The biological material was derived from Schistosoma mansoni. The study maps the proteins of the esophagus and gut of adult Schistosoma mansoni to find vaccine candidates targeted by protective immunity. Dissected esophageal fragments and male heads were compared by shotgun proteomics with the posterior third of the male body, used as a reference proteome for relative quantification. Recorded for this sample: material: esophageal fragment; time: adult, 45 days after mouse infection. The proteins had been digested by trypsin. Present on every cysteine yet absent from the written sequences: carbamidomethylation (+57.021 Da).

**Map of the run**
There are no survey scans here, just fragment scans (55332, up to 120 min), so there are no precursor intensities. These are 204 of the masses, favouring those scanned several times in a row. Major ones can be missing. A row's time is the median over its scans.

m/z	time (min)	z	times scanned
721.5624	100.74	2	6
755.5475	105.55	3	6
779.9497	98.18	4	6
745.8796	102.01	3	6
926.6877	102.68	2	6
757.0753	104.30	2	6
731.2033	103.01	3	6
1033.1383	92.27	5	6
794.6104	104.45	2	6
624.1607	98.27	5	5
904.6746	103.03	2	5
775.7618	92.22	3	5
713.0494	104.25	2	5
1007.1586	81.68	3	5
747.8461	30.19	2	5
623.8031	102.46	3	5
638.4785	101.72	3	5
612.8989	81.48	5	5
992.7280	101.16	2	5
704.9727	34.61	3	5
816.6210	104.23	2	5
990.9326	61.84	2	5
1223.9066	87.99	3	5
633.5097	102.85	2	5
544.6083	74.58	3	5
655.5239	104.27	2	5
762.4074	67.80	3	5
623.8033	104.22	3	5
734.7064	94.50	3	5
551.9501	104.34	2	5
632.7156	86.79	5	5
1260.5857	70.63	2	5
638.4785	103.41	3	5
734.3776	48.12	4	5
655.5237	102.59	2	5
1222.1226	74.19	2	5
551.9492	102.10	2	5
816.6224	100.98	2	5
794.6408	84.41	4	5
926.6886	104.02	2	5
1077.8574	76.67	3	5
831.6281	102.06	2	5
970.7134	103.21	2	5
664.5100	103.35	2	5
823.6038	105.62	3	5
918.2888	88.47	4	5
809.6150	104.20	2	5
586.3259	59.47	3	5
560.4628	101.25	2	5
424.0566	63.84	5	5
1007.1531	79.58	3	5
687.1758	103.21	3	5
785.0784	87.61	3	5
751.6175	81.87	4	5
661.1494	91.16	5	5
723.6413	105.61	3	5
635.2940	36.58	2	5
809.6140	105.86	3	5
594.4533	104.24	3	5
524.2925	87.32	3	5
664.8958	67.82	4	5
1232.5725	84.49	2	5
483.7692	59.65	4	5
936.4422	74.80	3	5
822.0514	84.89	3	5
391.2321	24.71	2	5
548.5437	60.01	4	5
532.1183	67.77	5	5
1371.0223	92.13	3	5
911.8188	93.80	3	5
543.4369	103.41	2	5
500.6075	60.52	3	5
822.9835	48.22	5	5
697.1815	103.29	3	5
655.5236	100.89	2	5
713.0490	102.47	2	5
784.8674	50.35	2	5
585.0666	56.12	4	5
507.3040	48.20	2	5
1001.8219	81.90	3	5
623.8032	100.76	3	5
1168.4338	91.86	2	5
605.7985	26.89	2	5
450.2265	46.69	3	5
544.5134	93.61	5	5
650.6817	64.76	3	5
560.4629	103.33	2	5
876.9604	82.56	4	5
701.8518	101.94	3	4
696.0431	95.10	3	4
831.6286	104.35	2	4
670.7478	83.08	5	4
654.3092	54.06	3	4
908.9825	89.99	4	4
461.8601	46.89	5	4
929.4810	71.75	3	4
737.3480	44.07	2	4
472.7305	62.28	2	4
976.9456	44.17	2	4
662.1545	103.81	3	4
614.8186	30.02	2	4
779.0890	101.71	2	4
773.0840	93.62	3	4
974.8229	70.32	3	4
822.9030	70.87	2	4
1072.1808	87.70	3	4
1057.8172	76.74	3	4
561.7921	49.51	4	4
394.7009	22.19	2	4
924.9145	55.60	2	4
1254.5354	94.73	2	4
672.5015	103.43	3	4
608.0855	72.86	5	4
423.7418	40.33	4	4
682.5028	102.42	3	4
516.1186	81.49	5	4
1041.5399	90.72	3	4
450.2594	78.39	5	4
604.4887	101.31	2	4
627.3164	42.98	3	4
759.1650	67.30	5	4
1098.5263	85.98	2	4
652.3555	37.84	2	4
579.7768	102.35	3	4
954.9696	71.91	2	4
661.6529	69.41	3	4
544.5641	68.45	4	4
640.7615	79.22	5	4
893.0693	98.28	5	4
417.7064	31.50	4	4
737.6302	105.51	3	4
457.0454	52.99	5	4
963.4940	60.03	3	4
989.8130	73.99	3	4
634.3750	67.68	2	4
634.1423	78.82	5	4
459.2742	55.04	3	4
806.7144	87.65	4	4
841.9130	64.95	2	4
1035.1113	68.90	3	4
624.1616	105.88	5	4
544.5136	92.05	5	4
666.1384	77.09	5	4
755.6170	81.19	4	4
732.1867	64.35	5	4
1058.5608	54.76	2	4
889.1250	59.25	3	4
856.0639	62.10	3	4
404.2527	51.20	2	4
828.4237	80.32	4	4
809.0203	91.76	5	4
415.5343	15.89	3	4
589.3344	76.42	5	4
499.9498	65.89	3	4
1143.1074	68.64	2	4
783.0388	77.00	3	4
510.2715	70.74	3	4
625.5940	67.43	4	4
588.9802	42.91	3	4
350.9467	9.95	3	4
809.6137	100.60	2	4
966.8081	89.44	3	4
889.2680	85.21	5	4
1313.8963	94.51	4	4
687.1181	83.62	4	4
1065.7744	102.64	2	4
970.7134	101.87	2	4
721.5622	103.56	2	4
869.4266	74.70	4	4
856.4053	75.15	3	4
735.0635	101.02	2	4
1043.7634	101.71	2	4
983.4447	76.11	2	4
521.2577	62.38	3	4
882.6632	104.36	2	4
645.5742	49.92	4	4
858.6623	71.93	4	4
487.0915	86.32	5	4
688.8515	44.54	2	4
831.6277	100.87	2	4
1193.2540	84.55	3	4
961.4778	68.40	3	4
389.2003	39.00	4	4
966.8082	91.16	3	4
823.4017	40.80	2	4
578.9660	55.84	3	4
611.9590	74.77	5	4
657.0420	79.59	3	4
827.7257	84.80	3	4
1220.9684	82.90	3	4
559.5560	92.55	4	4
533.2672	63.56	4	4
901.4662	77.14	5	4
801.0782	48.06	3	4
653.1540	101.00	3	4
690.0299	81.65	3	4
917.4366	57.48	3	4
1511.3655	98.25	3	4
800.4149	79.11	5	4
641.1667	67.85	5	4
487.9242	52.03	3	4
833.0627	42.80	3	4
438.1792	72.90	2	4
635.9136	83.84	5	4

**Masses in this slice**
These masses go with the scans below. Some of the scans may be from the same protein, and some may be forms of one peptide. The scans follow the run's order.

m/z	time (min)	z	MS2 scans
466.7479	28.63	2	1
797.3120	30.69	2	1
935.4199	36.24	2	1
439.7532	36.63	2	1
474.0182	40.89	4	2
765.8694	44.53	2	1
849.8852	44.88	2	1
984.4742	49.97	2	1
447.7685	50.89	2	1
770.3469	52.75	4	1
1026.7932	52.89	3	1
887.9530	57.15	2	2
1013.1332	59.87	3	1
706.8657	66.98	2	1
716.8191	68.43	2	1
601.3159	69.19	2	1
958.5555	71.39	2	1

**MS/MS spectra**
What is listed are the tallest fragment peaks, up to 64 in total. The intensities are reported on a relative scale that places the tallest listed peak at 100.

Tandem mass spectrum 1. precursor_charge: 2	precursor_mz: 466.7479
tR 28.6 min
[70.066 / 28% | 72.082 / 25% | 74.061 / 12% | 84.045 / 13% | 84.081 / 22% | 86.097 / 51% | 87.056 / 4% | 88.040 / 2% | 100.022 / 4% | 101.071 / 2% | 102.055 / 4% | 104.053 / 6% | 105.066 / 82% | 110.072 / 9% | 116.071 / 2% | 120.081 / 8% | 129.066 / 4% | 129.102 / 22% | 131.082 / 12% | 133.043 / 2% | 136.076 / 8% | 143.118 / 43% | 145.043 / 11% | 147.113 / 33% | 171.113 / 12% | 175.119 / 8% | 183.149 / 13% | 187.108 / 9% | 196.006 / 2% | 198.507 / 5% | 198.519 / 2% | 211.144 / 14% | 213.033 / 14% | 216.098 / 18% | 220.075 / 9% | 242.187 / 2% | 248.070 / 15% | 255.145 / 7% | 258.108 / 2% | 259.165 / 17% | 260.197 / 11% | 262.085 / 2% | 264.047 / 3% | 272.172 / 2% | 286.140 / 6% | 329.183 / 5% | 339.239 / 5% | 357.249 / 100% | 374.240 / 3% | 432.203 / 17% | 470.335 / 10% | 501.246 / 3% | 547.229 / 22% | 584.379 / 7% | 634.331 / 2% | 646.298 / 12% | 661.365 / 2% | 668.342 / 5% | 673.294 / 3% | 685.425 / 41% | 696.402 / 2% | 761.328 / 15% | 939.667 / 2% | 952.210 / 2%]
ID: SCTNIPLK
P(correct): 99%
Runners-up: nothing close
Fragment matches:
357.249	y3
86.097	immonium L/I
685.425	y6
147.113	y1
70.066	immonium P
129.102	y1-H2O
84.081	immonium K-NH3
248.070	b2
74.061	immonium T
260.197	y2
470.335	y4
220.075	a2
584.379	y5
339.239	y3-H2O
329.183	internal TNI
87.056	immonium N
673.294	b6
242.187	y2-H2O
133.043	immonium C(cam)

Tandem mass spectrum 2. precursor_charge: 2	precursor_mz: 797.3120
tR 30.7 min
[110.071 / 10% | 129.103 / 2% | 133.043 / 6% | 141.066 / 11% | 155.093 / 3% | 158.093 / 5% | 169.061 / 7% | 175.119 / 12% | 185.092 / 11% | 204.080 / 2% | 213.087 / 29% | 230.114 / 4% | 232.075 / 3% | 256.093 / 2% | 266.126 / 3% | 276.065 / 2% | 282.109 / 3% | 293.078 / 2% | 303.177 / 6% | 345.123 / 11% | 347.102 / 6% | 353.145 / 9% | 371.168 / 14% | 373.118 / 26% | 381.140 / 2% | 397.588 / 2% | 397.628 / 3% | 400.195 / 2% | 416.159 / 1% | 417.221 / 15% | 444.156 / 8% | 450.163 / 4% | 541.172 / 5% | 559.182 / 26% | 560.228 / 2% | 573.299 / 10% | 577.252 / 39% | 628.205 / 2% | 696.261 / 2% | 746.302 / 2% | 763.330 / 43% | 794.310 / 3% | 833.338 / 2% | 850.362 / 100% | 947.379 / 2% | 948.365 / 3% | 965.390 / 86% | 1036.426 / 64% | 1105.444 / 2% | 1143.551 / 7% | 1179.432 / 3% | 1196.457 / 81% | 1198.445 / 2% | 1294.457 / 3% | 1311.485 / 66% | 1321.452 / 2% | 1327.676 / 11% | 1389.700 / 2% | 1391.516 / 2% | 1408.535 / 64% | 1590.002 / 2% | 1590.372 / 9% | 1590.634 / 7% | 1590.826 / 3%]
ID: ANPDCADSWCNQR
P(correct): 99%
Runners-up: nothing close
Fragment matches:
850.362	y6
965.390	y7
1196.457	y9
1311.485	y10
1408.535	y11
1036.426	y8
763.330	y5
577.252	y4
213.087	internal PD
559.182	internal PDCAD
373.118	internal PDC
417.221	y3
175.119	y1
185.092	internal PD-CO
444.156	internal PDCA
169.061	b2-NH3
133.043	immonium C(cam)
347.102	internal DCA
303.177	y2
541.172	b5-NH3
158.093	a2
1294.457	y10-NH3
232.075	internal CA
948.365	y7-NH3
1179.432	y9-NH3
833.338	y6-NH3
400.195	y3-NH3
276.065	internal DC
381.140	b4-NH3
1391.516	y11-NH3
560.228	y4-NH3
947.379	y7-H2O
696.261	y11-NH3²⁺
204.080	internal CA-CO
746.302	y5-NH3

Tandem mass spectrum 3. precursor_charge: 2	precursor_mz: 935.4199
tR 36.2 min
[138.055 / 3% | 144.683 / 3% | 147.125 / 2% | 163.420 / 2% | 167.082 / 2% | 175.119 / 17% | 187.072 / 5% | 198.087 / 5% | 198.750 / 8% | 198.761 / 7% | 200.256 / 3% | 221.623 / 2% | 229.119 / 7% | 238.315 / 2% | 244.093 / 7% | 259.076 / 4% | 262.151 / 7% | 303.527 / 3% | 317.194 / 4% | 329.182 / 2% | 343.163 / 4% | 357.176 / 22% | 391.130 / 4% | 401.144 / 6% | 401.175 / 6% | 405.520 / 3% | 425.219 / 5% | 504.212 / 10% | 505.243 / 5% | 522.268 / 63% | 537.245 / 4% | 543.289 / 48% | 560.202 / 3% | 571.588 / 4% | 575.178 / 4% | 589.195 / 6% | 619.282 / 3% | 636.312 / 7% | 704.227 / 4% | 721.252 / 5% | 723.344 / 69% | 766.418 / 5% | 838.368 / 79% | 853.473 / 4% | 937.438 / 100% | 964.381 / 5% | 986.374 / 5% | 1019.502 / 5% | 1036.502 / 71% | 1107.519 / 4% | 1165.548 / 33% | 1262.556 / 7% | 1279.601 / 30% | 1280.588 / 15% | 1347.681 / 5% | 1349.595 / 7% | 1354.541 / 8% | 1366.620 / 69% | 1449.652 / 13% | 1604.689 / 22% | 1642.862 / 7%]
ID: IDQM(ox)SNEVVDSNPYSR
P(correct): 99%
Runners-up: nothing close
Fragment matches:
937.438	y8
838.368	y7
1036.502	y9
723.344	y6
1366.620	y12
522.268	y4
1165.548	y10
1279.601	y11
357.176	b3
175.119	y1
504.212	b4
1262.556	y11-NH3
229.119	b2
244.093	internal DQ
636.312	y5
262.151	y2
1349.595	y12-NH3
505.243	y4-NH3
425.219	y3
391.130	internal DQM(ox)
343.163	internal NEV
619.282	y5-NH3
329.182	a3

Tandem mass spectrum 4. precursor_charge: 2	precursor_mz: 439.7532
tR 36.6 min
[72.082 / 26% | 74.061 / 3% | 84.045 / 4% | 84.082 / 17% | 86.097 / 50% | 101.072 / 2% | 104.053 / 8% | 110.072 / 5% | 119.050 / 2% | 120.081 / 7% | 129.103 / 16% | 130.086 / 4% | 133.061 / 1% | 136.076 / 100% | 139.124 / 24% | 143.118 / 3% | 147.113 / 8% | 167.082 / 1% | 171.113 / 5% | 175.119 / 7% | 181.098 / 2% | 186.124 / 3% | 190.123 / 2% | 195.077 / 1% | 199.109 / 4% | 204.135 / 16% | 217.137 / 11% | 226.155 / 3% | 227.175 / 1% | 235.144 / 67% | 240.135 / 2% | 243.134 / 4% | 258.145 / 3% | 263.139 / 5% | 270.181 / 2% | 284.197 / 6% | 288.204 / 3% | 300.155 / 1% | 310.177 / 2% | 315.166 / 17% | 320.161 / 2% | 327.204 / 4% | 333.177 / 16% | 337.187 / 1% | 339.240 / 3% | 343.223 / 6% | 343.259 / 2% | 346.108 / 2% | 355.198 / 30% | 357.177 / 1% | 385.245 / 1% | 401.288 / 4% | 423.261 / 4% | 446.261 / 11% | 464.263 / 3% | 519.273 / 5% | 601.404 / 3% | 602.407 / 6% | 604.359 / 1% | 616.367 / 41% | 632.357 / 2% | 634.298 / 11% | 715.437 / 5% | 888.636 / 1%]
ID: YVGLIEGK
P(correct): 99%
Runners-up: nothing close
Fragment matches:
136.076	immonium Y
235.144	a2
86.097	immonium L/I
616.367	y6
72.082	immonium V
84.082	immonium K-NH3
315.166	y3-H2O
204.135	y2
333.177	y3
129.103	y1-H2O
446.261	y4
147.113	y1
284.197	internal GLI
263.139	b2
715.437	y7
171.113	internal GL
243.134	internal IE
130.086	y1-NH3
84.045	immonium E-H2O
186.124	y2-H2O
143.118	internal GL-CO
270.181	internal VGL
320.161	b3
227.175	internal LI
300.155	internal IEG

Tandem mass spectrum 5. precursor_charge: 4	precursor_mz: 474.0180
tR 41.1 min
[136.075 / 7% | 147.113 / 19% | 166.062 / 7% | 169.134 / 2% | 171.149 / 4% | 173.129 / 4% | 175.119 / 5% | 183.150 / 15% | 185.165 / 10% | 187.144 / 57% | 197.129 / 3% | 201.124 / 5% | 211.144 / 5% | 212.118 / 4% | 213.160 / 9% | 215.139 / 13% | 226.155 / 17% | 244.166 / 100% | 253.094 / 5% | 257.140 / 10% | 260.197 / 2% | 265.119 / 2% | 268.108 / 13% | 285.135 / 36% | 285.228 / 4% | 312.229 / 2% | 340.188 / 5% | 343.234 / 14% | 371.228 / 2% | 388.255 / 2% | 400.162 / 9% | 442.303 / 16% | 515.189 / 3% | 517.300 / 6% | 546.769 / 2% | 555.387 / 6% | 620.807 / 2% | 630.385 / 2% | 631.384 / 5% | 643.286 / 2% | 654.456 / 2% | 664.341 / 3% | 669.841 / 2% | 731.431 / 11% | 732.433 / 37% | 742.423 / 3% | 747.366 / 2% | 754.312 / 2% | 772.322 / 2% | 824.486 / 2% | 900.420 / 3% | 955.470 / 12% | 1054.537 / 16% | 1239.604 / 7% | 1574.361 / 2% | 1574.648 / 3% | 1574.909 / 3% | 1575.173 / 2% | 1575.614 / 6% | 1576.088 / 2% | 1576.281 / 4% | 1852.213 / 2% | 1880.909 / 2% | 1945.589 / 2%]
ID: FHDDKEKPIEVIVVPK
P(correct): 99%
Runners-up: nothing close
Fragment matches:
244.166	y2
285.135	b2
147.113	y1
226.155	y2-H2O
442.303	y4
183.150	internal PI-CO
343.234	y3
257.140	a2
185.165	internal VI-CO
400.162	b3
213.160	internal VI
1239.604	b10
555.387	y5
211.144	internal PI
340.188	internal PIE
253.094	internal HD
515.189	b4
900.420	b7
197.129	internal VP
772.322	b6
312.229	internal VIV
754.312	b6-H2O
643.286	b5
654.456	y6
169.134	internal VP-CO
669.841	b11²⁺

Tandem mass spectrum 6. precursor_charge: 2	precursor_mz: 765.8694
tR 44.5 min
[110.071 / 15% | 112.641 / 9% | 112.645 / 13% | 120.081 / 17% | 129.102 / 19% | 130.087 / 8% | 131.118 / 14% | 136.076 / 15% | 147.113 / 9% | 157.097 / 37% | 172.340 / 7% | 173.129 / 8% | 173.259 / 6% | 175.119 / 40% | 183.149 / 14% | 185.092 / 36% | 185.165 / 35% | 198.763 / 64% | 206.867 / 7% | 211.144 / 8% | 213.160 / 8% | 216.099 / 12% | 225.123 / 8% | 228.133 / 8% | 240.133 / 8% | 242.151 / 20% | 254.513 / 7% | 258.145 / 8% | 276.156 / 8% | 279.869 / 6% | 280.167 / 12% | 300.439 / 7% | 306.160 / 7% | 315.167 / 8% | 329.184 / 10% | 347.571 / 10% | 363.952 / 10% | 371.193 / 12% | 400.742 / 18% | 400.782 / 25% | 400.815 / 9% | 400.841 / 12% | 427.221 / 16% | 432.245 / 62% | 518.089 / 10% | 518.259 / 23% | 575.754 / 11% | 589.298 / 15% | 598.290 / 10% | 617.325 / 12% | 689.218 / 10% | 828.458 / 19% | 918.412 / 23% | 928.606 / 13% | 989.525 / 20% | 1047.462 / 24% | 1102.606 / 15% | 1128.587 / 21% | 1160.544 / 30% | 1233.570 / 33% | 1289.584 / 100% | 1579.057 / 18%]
ID: SPIESAEDLANQEK
P(correct): 99%
Runners-up: nothing close
Fragment matches:
157.097	a2
185.092	b2
1233.570	y11
518.259	y4
129.102	y1-H2O
427.221	b4
589.298	y5
280.167	b3-H2O
147.113	y1
276.156	y2
258.145	y2-H2O
130.087	y1-NH3

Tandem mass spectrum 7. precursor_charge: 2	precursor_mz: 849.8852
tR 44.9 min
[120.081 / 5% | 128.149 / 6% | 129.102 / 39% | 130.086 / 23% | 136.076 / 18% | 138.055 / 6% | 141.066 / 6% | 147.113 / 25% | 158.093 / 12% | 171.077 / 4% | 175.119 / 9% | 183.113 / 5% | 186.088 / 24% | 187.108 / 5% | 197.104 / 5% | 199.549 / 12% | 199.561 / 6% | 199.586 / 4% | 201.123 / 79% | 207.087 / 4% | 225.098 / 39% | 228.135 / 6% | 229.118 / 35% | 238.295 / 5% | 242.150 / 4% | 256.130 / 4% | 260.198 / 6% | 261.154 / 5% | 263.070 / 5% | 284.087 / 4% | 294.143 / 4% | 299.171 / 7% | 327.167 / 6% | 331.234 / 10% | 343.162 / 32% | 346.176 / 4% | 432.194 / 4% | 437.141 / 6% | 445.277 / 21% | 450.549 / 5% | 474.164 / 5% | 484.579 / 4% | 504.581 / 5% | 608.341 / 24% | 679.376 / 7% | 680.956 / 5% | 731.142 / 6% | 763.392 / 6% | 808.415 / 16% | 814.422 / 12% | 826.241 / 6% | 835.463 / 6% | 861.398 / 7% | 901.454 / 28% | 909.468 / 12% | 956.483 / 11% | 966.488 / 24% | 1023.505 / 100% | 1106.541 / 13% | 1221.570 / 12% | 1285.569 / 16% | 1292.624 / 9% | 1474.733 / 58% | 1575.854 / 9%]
ID: DLNADM(ox)GGTEAYNALK
P(correct): 99%
Runners-up: nothing close
Fragment matches:
1023.505	y10
201.123	a2
129.102	y1-H2O
229.118	b2
343.162	b3
147.113	y1
966.488	y9
186.088	internal NA
608.341	y5
130.086	y1-NH3
445.277	y4
136.076	immonium Y
808.415	y7
1285.569	y12
1106.541	y11-CH4SO
1221.570	y12-CH4SO
909.468	y8
158.093	internal NA-CO
331.234	y3
299.171	internal LNA
679.376	y6
260.198	y2
228.135	internal LN
263.070	internal DM(ox)

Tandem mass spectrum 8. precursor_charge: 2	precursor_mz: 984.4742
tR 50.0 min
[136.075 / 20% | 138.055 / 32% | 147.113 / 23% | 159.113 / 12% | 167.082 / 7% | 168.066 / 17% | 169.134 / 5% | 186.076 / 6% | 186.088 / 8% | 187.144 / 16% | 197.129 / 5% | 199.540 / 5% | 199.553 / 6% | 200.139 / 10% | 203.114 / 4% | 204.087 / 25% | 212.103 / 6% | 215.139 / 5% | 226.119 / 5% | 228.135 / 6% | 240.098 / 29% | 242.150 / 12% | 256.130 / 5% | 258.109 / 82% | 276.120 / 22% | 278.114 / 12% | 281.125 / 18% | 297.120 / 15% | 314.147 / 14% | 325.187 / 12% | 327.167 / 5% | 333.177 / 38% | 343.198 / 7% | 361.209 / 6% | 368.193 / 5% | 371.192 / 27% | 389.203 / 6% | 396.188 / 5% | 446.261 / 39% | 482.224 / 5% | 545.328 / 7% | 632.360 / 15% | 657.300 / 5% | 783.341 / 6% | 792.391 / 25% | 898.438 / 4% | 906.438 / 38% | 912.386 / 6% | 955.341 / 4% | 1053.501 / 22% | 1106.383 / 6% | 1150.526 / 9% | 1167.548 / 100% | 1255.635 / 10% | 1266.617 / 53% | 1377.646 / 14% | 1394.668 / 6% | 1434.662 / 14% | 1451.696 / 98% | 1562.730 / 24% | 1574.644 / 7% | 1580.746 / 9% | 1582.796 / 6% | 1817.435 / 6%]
ID: SSTIQGQVNFNCSVLGEK
P(correct): 90%
Runners-up: nothing close
Fragment matches:
1167.548	y10
1451.696	y13
258.109	b3-H2O
1266.617	y11
446.261	y4
333.177	y3
906.438	y8
371.192	b4-H2O
792.391	y7
1562.730	y14-NH3
147.113	y1
276.120	b3
1053.501	y9
187.144	internal TI-CO
632.360	y6
314.147	internal QGQ
1377.646	y12-NH3
1434.662	y13-NH3
242.150	internal IQ
325.187	internal TIQ-H2O
200.139	internal QV-CO
1150.526	y10-NH3
186.088	internal QG
545.328	y5
343.198	internal TIQ
361.209	a4
389.203	b4
1394.668	y12
228.135	internal QV
215.139	internal TI
197.129	internal TI-H2O

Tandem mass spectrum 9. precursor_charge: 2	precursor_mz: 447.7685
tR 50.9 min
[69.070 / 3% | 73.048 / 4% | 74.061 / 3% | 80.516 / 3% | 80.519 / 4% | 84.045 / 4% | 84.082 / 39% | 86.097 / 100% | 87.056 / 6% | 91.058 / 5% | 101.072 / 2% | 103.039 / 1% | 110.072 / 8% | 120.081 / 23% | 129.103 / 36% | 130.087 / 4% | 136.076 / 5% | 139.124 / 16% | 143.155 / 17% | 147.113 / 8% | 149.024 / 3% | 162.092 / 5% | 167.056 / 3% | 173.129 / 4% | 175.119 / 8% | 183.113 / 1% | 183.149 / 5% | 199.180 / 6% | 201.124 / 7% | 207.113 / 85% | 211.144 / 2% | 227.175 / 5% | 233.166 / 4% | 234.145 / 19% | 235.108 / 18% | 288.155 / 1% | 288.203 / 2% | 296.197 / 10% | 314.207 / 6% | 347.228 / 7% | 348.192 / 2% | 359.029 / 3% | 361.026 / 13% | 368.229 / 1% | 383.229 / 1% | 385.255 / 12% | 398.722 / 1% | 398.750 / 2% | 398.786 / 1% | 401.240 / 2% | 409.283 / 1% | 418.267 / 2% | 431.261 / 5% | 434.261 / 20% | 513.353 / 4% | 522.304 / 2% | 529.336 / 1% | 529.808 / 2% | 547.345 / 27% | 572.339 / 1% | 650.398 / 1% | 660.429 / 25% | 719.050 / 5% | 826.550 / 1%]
ID: SFILSISK
P(correct): 99%
Runners-up: nothing close
Fragment matches:
86.097	immonium L/I
207.113	a2
84.082	immonium K-NH3
129.103	y1-H2O
547.345	y5
660.429	y6
120.081	immonium F
434.261	y4
234.145	y2
235.108	b2
296.197	internal ILS-H2O
147.113	y1
347.228	y3
201.124	internal LS
314.207	internal ILS
199.180	internal IL-CO
227.175	internal IL
130.087	y1-NH3
173.129	internal LS-CO
401.240	internal LSIS
348.192	b3
529.336	y5-H2O
288.155	internal SIS
183.113	internal LS-H2O

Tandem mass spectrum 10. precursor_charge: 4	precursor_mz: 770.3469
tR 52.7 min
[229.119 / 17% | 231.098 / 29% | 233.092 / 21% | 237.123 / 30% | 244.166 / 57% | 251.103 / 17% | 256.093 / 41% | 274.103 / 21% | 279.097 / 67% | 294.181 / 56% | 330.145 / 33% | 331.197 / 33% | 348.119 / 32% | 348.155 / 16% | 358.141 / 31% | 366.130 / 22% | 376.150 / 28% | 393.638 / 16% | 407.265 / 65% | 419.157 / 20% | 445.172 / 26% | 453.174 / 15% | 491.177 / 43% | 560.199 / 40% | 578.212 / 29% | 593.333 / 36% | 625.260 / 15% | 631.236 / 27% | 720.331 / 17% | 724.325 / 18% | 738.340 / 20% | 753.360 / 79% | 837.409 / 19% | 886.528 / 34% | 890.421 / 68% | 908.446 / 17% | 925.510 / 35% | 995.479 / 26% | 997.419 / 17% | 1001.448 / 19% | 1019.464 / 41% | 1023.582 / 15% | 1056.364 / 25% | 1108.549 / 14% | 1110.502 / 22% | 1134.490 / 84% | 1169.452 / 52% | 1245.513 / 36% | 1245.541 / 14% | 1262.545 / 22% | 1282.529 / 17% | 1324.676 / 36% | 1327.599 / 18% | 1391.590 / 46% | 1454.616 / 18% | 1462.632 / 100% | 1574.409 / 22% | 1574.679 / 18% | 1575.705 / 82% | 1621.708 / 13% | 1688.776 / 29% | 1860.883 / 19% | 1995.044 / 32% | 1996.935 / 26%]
ID: ETYDSAVEEGHTAILAEQDEHCADLFK
P(correct): 99%
Runners-up: nothing close
Fragment matches:
1462.632	y12
1134.490	y9
1575.705	y13
753.360	y6
890.421	y7
279.097	internal YD
407.265	y3
294.181	y2
1391.590	y11
491.177	b4-H2O
256.093	internal DSA-H2O
1019.464	y8
593.333	y5
1245.513	y10-NH3
348.119	internal YDS-H2O
231.098	b2
578.212	b5-H2O
376.150	b3-H2O
1262.545	y10
366.130	internal YDS
274.103	internal DSA
1860.883	y16
1001.448	y8-H2O
251.103	internal YD-CO
229.119	internal VE
453.174	internal EEGH
Probable second peptide in the scan: SPQGMNEEIDADHTVELLSPK, charge 3, m/z 770.70; its peaks: y2 244.166, y3 331.197, y8 886.528, y9 1023.582, y12 1324.676

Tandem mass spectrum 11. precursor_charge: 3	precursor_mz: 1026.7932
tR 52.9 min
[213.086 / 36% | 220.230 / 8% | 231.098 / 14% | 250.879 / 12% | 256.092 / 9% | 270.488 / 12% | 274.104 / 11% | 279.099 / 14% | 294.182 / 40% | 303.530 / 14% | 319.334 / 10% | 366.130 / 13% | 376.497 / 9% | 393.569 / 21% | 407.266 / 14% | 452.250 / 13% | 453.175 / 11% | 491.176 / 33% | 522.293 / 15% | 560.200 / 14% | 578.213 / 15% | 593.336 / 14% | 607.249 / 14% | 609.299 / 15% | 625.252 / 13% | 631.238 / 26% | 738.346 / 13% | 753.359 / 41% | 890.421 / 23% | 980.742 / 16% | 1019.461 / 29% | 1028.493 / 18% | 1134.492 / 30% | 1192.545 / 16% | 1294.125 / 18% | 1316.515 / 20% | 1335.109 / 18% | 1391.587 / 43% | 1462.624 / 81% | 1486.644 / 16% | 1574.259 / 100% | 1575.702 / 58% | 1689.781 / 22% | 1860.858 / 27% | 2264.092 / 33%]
The same neutral mass as scan 10, in a different charge state and at about the same time. Shared peaks include that scan's y6, y7, y8, y9, y11, y12, y13 and y16.
ID: ETYDSAVEEGHTAILAEQDEHCADLFK
P(correct): 98%
Runners-up: nothing close
Fragment matches:
1462.624	y12
1575.702	y13
1391.587	y11
753.359	y6
294.182	y2
213.086	b2-H2O
491.176	b4-H2O
1134.492	y9
1019.461	y8
1860.858	y16
890.421	y7
522.293	y4
578.213	b5-H2O
279.099	internal YD
231.098	b2
407.266	y3
593.336	y5
366.130	internal YDS
274.104	internal DSA
453.175	internal EEGH
256.092	internal DSA-H2O

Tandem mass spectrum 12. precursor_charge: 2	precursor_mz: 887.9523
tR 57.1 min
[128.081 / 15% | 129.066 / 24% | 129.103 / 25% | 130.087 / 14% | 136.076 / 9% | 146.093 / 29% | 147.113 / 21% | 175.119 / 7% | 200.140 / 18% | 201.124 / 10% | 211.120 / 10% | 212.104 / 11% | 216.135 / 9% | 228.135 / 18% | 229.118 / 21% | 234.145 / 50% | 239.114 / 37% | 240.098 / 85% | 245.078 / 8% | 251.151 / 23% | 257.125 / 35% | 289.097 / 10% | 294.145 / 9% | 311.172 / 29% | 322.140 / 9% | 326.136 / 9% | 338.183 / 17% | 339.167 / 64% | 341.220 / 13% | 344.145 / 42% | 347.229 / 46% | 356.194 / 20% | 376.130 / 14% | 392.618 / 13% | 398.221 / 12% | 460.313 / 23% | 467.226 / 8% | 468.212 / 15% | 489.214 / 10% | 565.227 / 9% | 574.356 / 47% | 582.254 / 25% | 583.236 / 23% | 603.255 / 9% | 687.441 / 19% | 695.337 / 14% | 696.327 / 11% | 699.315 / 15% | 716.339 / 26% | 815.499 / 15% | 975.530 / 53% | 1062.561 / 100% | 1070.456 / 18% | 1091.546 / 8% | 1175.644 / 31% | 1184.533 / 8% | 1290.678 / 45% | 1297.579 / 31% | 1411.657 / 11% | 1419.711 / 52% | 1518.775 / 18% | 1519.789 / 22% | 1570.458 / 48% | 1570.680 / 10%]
ID: QQVEDLSCQLNILSK
P(correct): 99%
Runners-up: nothing close
Fragment matches:
1062.561	y9
240.098	b2-NH3
339.167	b3-NH3
975.530	y8
1419.711	y12
234.145	y2
574.356	y5
347.229	y3
1290.678	y11
344.145	internal VED
239.114	b2-H2O
257.125	b2
1175.644	y10
1297.579	b11-H2O
582.254	b5-H2O
129.103	y1-H2O
460.313	y4
583.236	b5-NH3
1519.789	y13 iso1
147.113	y1
229.118	internal VE
356.194	b3
687.441	y6
1518.775	y13
200.140	internal QV-CO
228.135	internal QV
1070.456	b9-H2O
338.183	b3-H2O
468.212	b4-NH3
815.499	y7
695.337	b6-H2O
130.087	y1-NH3
376.130	internal SCQ
341.220	internal LNI
696.327	b6-NH3
1411.657	b12-NH3
489.214	internal LSCQ
201.124	internal LS
289.097	internal CQ
326.136	internal VED-H2O
216.135	y2-H2O
1184.533	b10-NH3
467.226	b4-H2O
245.078	internal ED

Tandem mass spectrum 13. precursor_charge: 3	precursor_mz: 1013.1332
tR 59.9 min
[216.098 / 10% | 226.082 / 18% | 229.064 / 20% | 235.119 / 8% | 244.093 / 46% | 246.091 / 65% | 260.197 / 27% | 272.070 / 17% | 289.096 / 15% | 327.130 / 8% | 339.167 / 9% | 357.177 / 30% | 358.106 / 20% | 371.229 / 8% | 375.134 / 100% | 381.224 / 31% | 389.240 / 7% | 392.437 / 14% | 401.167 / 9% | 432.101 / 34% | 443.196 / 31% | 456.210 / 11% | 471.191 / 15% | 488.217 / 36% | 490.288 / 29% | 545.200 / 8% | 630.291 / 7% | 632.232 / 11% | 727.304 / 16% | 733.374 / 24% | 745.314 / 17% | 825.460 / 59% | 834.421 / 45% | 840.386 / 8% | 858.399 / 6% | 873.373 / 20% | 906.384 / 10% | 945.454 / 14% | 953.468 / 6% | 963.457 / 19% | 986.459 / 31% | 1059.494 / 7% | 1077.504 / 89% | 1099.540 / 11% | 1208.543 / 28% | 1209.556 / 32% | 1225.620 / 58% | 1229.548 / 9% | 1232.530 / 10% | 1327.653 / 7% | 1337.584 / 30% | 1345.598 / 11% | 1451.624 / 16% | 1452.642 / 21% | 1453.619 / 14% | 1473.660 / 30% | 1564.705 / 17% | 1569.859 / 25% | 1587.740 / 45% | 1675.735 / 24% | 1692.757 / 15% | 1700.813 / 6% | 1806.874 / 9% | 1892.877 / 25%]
ID: MNELIDEYHSIQLNEMNETNETELK
P(correct): 99%
Runners-up: nothing close
Fragment matches:
375.134	b3
1077.504	y9
246.091	b2
244.093	internal NE
834.421	y7
488.217	b4
1209.556	y10 iso1
357.177	internal NEL
1473.660	b12
1337.584	y11
490.288	y4
1208.543	y10
260.197	y2
1892.877	y16
733.374	y6
1675.735	y14-NH3
358.106	b3-NH3
229.064	b2-NH3
963.457	y8
226.082	internal NE-H2O
1564.705	y13
1451.624	y12
1692.757	y14
471.191	b4-NH3
945.454	y8-H2O
1345.598	b11
1232.530	b10
216.098	internal TN
339.167	internal NEL-H2O
371.229	y3-H2O
545.200	internal DEYH
389.240	y3
1059.494	y9-H2O
1700.813	b14

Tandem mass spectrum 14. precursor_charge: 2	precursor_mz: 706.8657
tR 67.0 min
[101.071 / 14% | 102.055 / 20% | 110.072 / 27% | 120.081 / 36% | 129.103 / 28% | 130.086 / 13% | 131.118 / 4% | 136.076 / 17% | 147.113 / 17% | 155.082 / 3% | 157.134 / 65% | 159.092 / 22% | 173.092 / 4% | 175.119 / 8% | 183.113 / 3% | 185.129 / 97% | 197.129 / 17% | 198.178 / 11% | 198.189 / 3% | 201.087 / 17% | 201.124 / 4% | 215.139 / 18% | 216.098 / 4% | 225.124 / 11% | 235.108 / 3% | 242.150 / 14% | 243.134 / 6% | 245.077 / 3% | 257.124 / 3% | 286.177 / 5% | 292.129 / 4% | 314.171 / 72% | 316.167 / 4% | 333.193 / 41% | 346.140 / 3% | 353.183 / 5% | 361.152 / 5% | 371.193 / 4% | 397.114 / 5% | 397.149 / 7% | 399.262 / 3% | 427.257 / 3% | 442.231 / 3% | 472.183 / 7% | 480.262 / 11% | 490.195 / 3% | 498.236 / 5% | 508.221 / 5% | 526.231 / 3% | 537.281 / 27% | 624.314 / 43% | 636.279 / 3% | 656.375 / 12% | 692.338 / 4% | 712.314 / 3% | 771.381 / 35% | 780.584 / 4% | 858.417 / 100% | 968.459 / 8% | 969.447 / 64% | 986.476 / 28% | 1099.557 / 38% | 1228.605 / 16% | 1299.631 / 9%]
ID: LAELQSFSGFWK
P(correct): 99%
Runners-up: nothing close
Fragment matches:
858.417	y7
185.129	b2
314.171	b3
157.134	a2
969.447	y8-NH3
624.314	y5
333.193	y2
1099.557	y9
120.081	immonium F
771.381	y6
986.476	y8
129.103	y1-H2O
537.281	y4
159.092	immonium W
102.055	immonium E
215.139	internal EL-CO
201.087	internal AE
147.113	y1
1228.605	y10
101.071	immonium Q
242.150	internal LQ
130.086	y1-NH3
480.262	y3
225.124	internal EL-H2O
1299.631	y11
968.459	y8-H2O
243.134	internal EL
353.183	internal ELQ-H2O
286.177	a3
216.098	internal QS
371.193	internal ELQ
292.129	internal FSG
316.167	y2-NH3
173.092	internal AE-CO
235.108	internal SF
399.262	a4
442.231	internal AELQ
427.257	b4

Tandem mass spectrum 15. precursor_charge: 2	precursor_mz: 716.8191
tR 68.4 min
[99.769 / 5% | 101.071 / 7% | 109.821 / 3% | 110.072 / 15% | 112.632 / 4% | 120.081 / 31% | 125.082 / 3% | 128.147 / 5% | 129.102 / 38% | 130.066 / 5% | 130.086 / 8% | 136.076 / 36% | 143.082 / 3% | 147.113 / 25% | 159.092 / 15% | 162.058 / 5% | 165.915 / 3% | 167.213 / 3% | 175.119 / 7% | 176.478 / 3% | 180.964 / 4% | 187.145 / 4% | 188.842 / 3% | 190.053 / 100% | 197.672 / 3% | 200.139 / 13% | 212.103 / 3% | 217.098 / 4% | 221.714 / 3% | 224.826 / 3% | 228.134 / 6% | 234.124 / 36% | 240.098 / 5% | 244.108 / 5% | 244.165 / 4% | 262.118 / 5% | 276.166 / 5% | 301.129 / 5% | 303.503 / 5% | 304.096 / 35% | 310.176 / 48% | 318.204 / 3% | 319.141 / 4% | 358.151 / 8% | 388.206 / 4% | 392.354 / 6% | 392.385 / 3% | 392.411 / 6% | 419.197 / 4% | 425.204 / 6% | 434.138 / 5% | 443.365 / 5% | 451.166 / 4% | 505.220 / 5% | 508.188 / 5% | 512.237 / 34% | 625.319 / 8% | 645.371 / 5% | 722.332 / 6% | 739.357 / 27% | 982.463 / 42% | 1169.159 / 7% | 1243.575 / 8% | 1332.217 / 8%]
ID: (ac)-M(ox)NFGWNISDYK
P(correct): 90%
Runners-up: nothing close
Fragment matches:
190.053	b1
310.176	y2
982.463	y8
129.102	y1-H2O
136.076	immonium Y
234.124	internal NF-CO
304.096	b2
512.237	y4
120.081	immonium F
739.357	y6
147.113	y1
159.092	immonium W
200.139	internal NI-CO
130.086	y1-NH3
1243.575	y10
625.319	y5
358.151	internal GWN
425.204	y3
722.332	y6-NH3
228.134	internal NI
162.058	a1
240.098	b2-CH4SO
434.138	b3-NH3
244.108	internal GW
508.188	b4
262.118	internal NF
301.129	internal WN
505.220	internal NFGW
451.166	b3
319.141	internal NFG

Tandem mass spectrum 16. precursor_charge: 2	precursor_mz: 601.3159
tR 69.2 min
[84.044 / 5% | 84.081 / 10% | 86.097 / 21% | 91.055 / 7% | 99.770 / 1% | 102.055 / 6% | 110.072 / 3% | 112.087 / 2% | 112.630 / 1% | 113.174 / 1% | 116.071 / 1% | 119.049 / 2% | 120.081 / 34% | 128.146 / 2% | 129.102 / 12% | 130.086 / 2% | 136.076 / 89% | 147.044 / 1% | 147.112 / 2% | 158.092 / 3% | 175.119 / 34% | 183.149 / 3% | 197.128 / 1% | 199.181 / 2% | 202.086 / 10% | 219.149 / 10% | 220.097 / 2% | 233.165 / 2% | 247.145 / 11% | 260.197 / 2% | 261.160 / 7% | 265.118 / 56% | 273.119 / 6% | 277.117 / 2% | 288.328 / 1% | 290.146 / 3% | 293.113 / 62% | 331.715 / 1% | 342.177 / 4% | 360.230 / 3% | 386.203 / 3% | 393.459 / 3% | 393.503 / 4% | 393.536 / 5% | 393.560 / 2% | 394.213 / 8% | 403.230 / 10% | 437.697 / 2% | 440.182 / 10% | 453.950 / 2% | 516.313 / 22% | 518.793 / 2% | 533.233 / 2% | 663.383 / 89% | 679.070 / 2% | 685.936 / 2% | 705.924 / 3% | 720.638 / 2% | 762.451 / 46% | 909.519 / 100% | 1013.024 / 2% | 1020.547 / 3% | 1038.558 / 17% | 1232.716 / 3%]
ID: YEFVFLIDR
P(correct): 99%
Runners-up: nothing close
Fragment matches:
909.519	y7
136.076	immonium Y
663.383	y5
293.113	b2
265.118	a2
762.451	y6
175.119	y1
120.081	immonium F
516.313	y4
86.097	immonium L/I
1038.558	y8
247.145	internal FV
219.149	internal FV-CO
440.182	b3
403.230	y3
394.213	internal FVF
261.160	internal FL
273.119	y2-NH3
102.055	immonium E
84.044	immonium E-H2O
386.203	y3-NH3
290.146	y2
158.092	y1-NH3
360.230	internal VFL
1020.547	y8-H2O
233.165	internal FL-CO
277.117	internal EF
112.087	immonium R-NH3

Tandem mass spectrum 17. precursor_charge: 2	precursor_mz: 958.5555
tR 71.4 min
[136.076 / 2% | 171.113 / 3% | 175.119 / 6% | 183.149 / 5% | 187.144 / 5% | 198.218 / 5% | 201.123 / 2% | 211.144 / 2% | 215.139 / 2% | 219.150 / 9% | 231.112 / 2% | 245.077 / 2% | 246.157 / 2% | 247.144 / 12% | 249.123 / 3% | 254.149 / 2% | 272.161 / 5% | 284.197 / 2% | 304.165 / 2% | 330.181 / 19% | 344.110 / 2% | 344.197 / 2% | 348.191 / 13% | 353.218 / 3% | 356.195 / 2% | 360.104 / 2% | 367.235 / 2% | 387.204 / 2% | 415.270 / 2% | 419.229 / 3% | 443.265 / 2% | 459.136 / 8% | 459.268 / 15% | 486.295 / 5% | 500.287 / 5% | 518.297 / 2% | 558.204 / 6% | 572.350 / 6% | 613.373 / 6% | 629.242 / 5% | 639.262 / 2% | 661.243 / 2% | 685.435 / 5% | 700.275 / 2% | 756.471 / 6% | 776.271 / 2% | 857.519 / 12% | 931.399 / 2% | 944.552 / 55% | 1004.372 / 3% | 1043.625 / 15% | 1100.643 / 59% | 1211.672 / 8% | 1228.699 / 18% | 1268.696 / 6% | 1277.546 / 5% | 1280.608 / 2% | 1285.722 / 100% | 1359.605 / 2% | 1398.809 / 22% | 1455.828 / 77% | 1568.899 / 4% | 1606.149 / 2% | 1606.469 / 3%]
ID: VFTIGLGQGVSTALIGGVAR
P(correct): 99%
Runners-up: nothing close
Fragment matches:
1285.722	y14
1455.828	y16
1100.643	y12
944.552	y10
1398.809	y15
330.181	b3-H2O
1228.699	y13
1043.625	y11
459.268	y5
348.191	b3
857.519	y9
247.144	b2
219.150	a2
1211.672	y13-NH3
175.119	y1
572.350	y6
756.471	y8
613.373	b6-H2O
1268.696	y14-NH3
685.435	y7
500.287	b5-H2O
272.161	internal TIG
187.144	internal TI-CO
1568.899	y17
419.229	internal FTIG
171.113	internal IG
249.123	internal FT
518.297	b5
215.139	internal TI
443.265	b4-H2O
246.157	y2
284.197	internal IGL
231.112	internal FT-H2O
356.195	internal GLGQ
254.149	internal TIG-H2O

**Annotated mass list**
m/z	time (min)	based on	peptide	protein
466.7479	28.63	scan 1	SCTNIPLK	Putative vacuolar protein sorting 26, vps26 (A0A3Q0KV65)
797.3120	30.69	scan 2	ANPDCADSWCNQR	Ubiquitin-like modifier-activating enzyme 5 (G4VPP3)
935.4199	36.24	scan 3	IDQM(ox)SNEVVDSNPYSR	Ubiquitin-like modifier-activating enzyme 5 (G4VPP3)
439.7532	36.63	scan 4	YVGLIEGK	Putative vacuolar protein sorting 26, vps26 (A0A3Q0KV65)
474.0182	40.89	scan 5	FHDDKEKPIEVIVVPK	Putative vacuolar protein sorting 26, vps26 (A0A3Q0KV65)
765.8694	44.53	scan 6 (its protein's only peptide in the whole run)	SPIESAEDLANQEK	Putative glutamate receptor, kainate (A0A3Q0KQ55) (rests on one peptide)
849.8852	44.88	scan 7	DLNADM(ox)GGTEAYNALK	Putative vacuolar protein sorting 26, vps26 (A0A3Q0KV65)
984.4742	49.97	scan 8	SSTIQGQVNFNCSVLGEK	Putative vacuolar protein sorting 26, vps26 (A0A3Q0KV65)
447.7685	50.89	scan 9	SFILSISK	Putative vacuolar protein sorting 26, vps26 (A0A3Q0KV65)
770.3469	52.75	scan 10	ETYDSAVEEGHTAILAEQDEHCADLFK	Putative vacuolar protein sorting 26, vps26 (A0A3Q0KV65)
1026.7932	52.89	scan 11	ETYDSAVEEGHTAILAEQDEHCADLFK	Putative vacuolar protein sorting 26, vps26 (A0A3Q0KV65)
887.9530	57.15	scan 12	QQVEDLSCQLNILSK	Putative vacuolar protein sorting 26, vps26 (A0A3Q0KV65)
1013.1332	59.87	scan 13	MNELIDEYHSIQLNEMNETNETELK	Putative vacuolar protein sorting 26, vps26 (A0A3Q0KV65)
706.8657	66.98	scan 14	LAELQSFSGFWK	Putative vacuolar protein sorting 26, vps26 (A0A3Q0KV65)
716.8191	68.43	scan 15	(ac)-M(ox)NFGWNISDYK	Putative vacuolar protein sorting 26, vps26 (A0A3Q0KV65)
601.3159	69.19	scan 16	YEFVFLIDR	Putative vacuolar protein sorting 26, vps26 (A0A3Q0KV65)
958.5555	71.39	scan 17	VFTIGLGQGVSTALIGGVAR	Putative vacuolar protein sorting 26, vps26 (A0A3Q0KV65)

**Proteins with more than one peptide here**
- Scans 1, 4, 5, 7, 8, 9, 10, 11, 12, 13, 14, 15, 16 and 17: 13 peptides of Putative vacuolar protein sorting 26, vps26 (A0A3Q0KV65). These scans cover residues 1-11, 20-27, 93-119, 137-144, 295-303, 365-380, 423-442, 486-501, 523-540, 542-549, 574-598, 602-616 and 713-724 of its 828 residues.
- Scans 2 and 3: 2 peptides of Ubiquitin-like modifier-activating enzyme 5 (G4VPP3). These scans cover residues 44-59 and 303-315 of its 436 residues.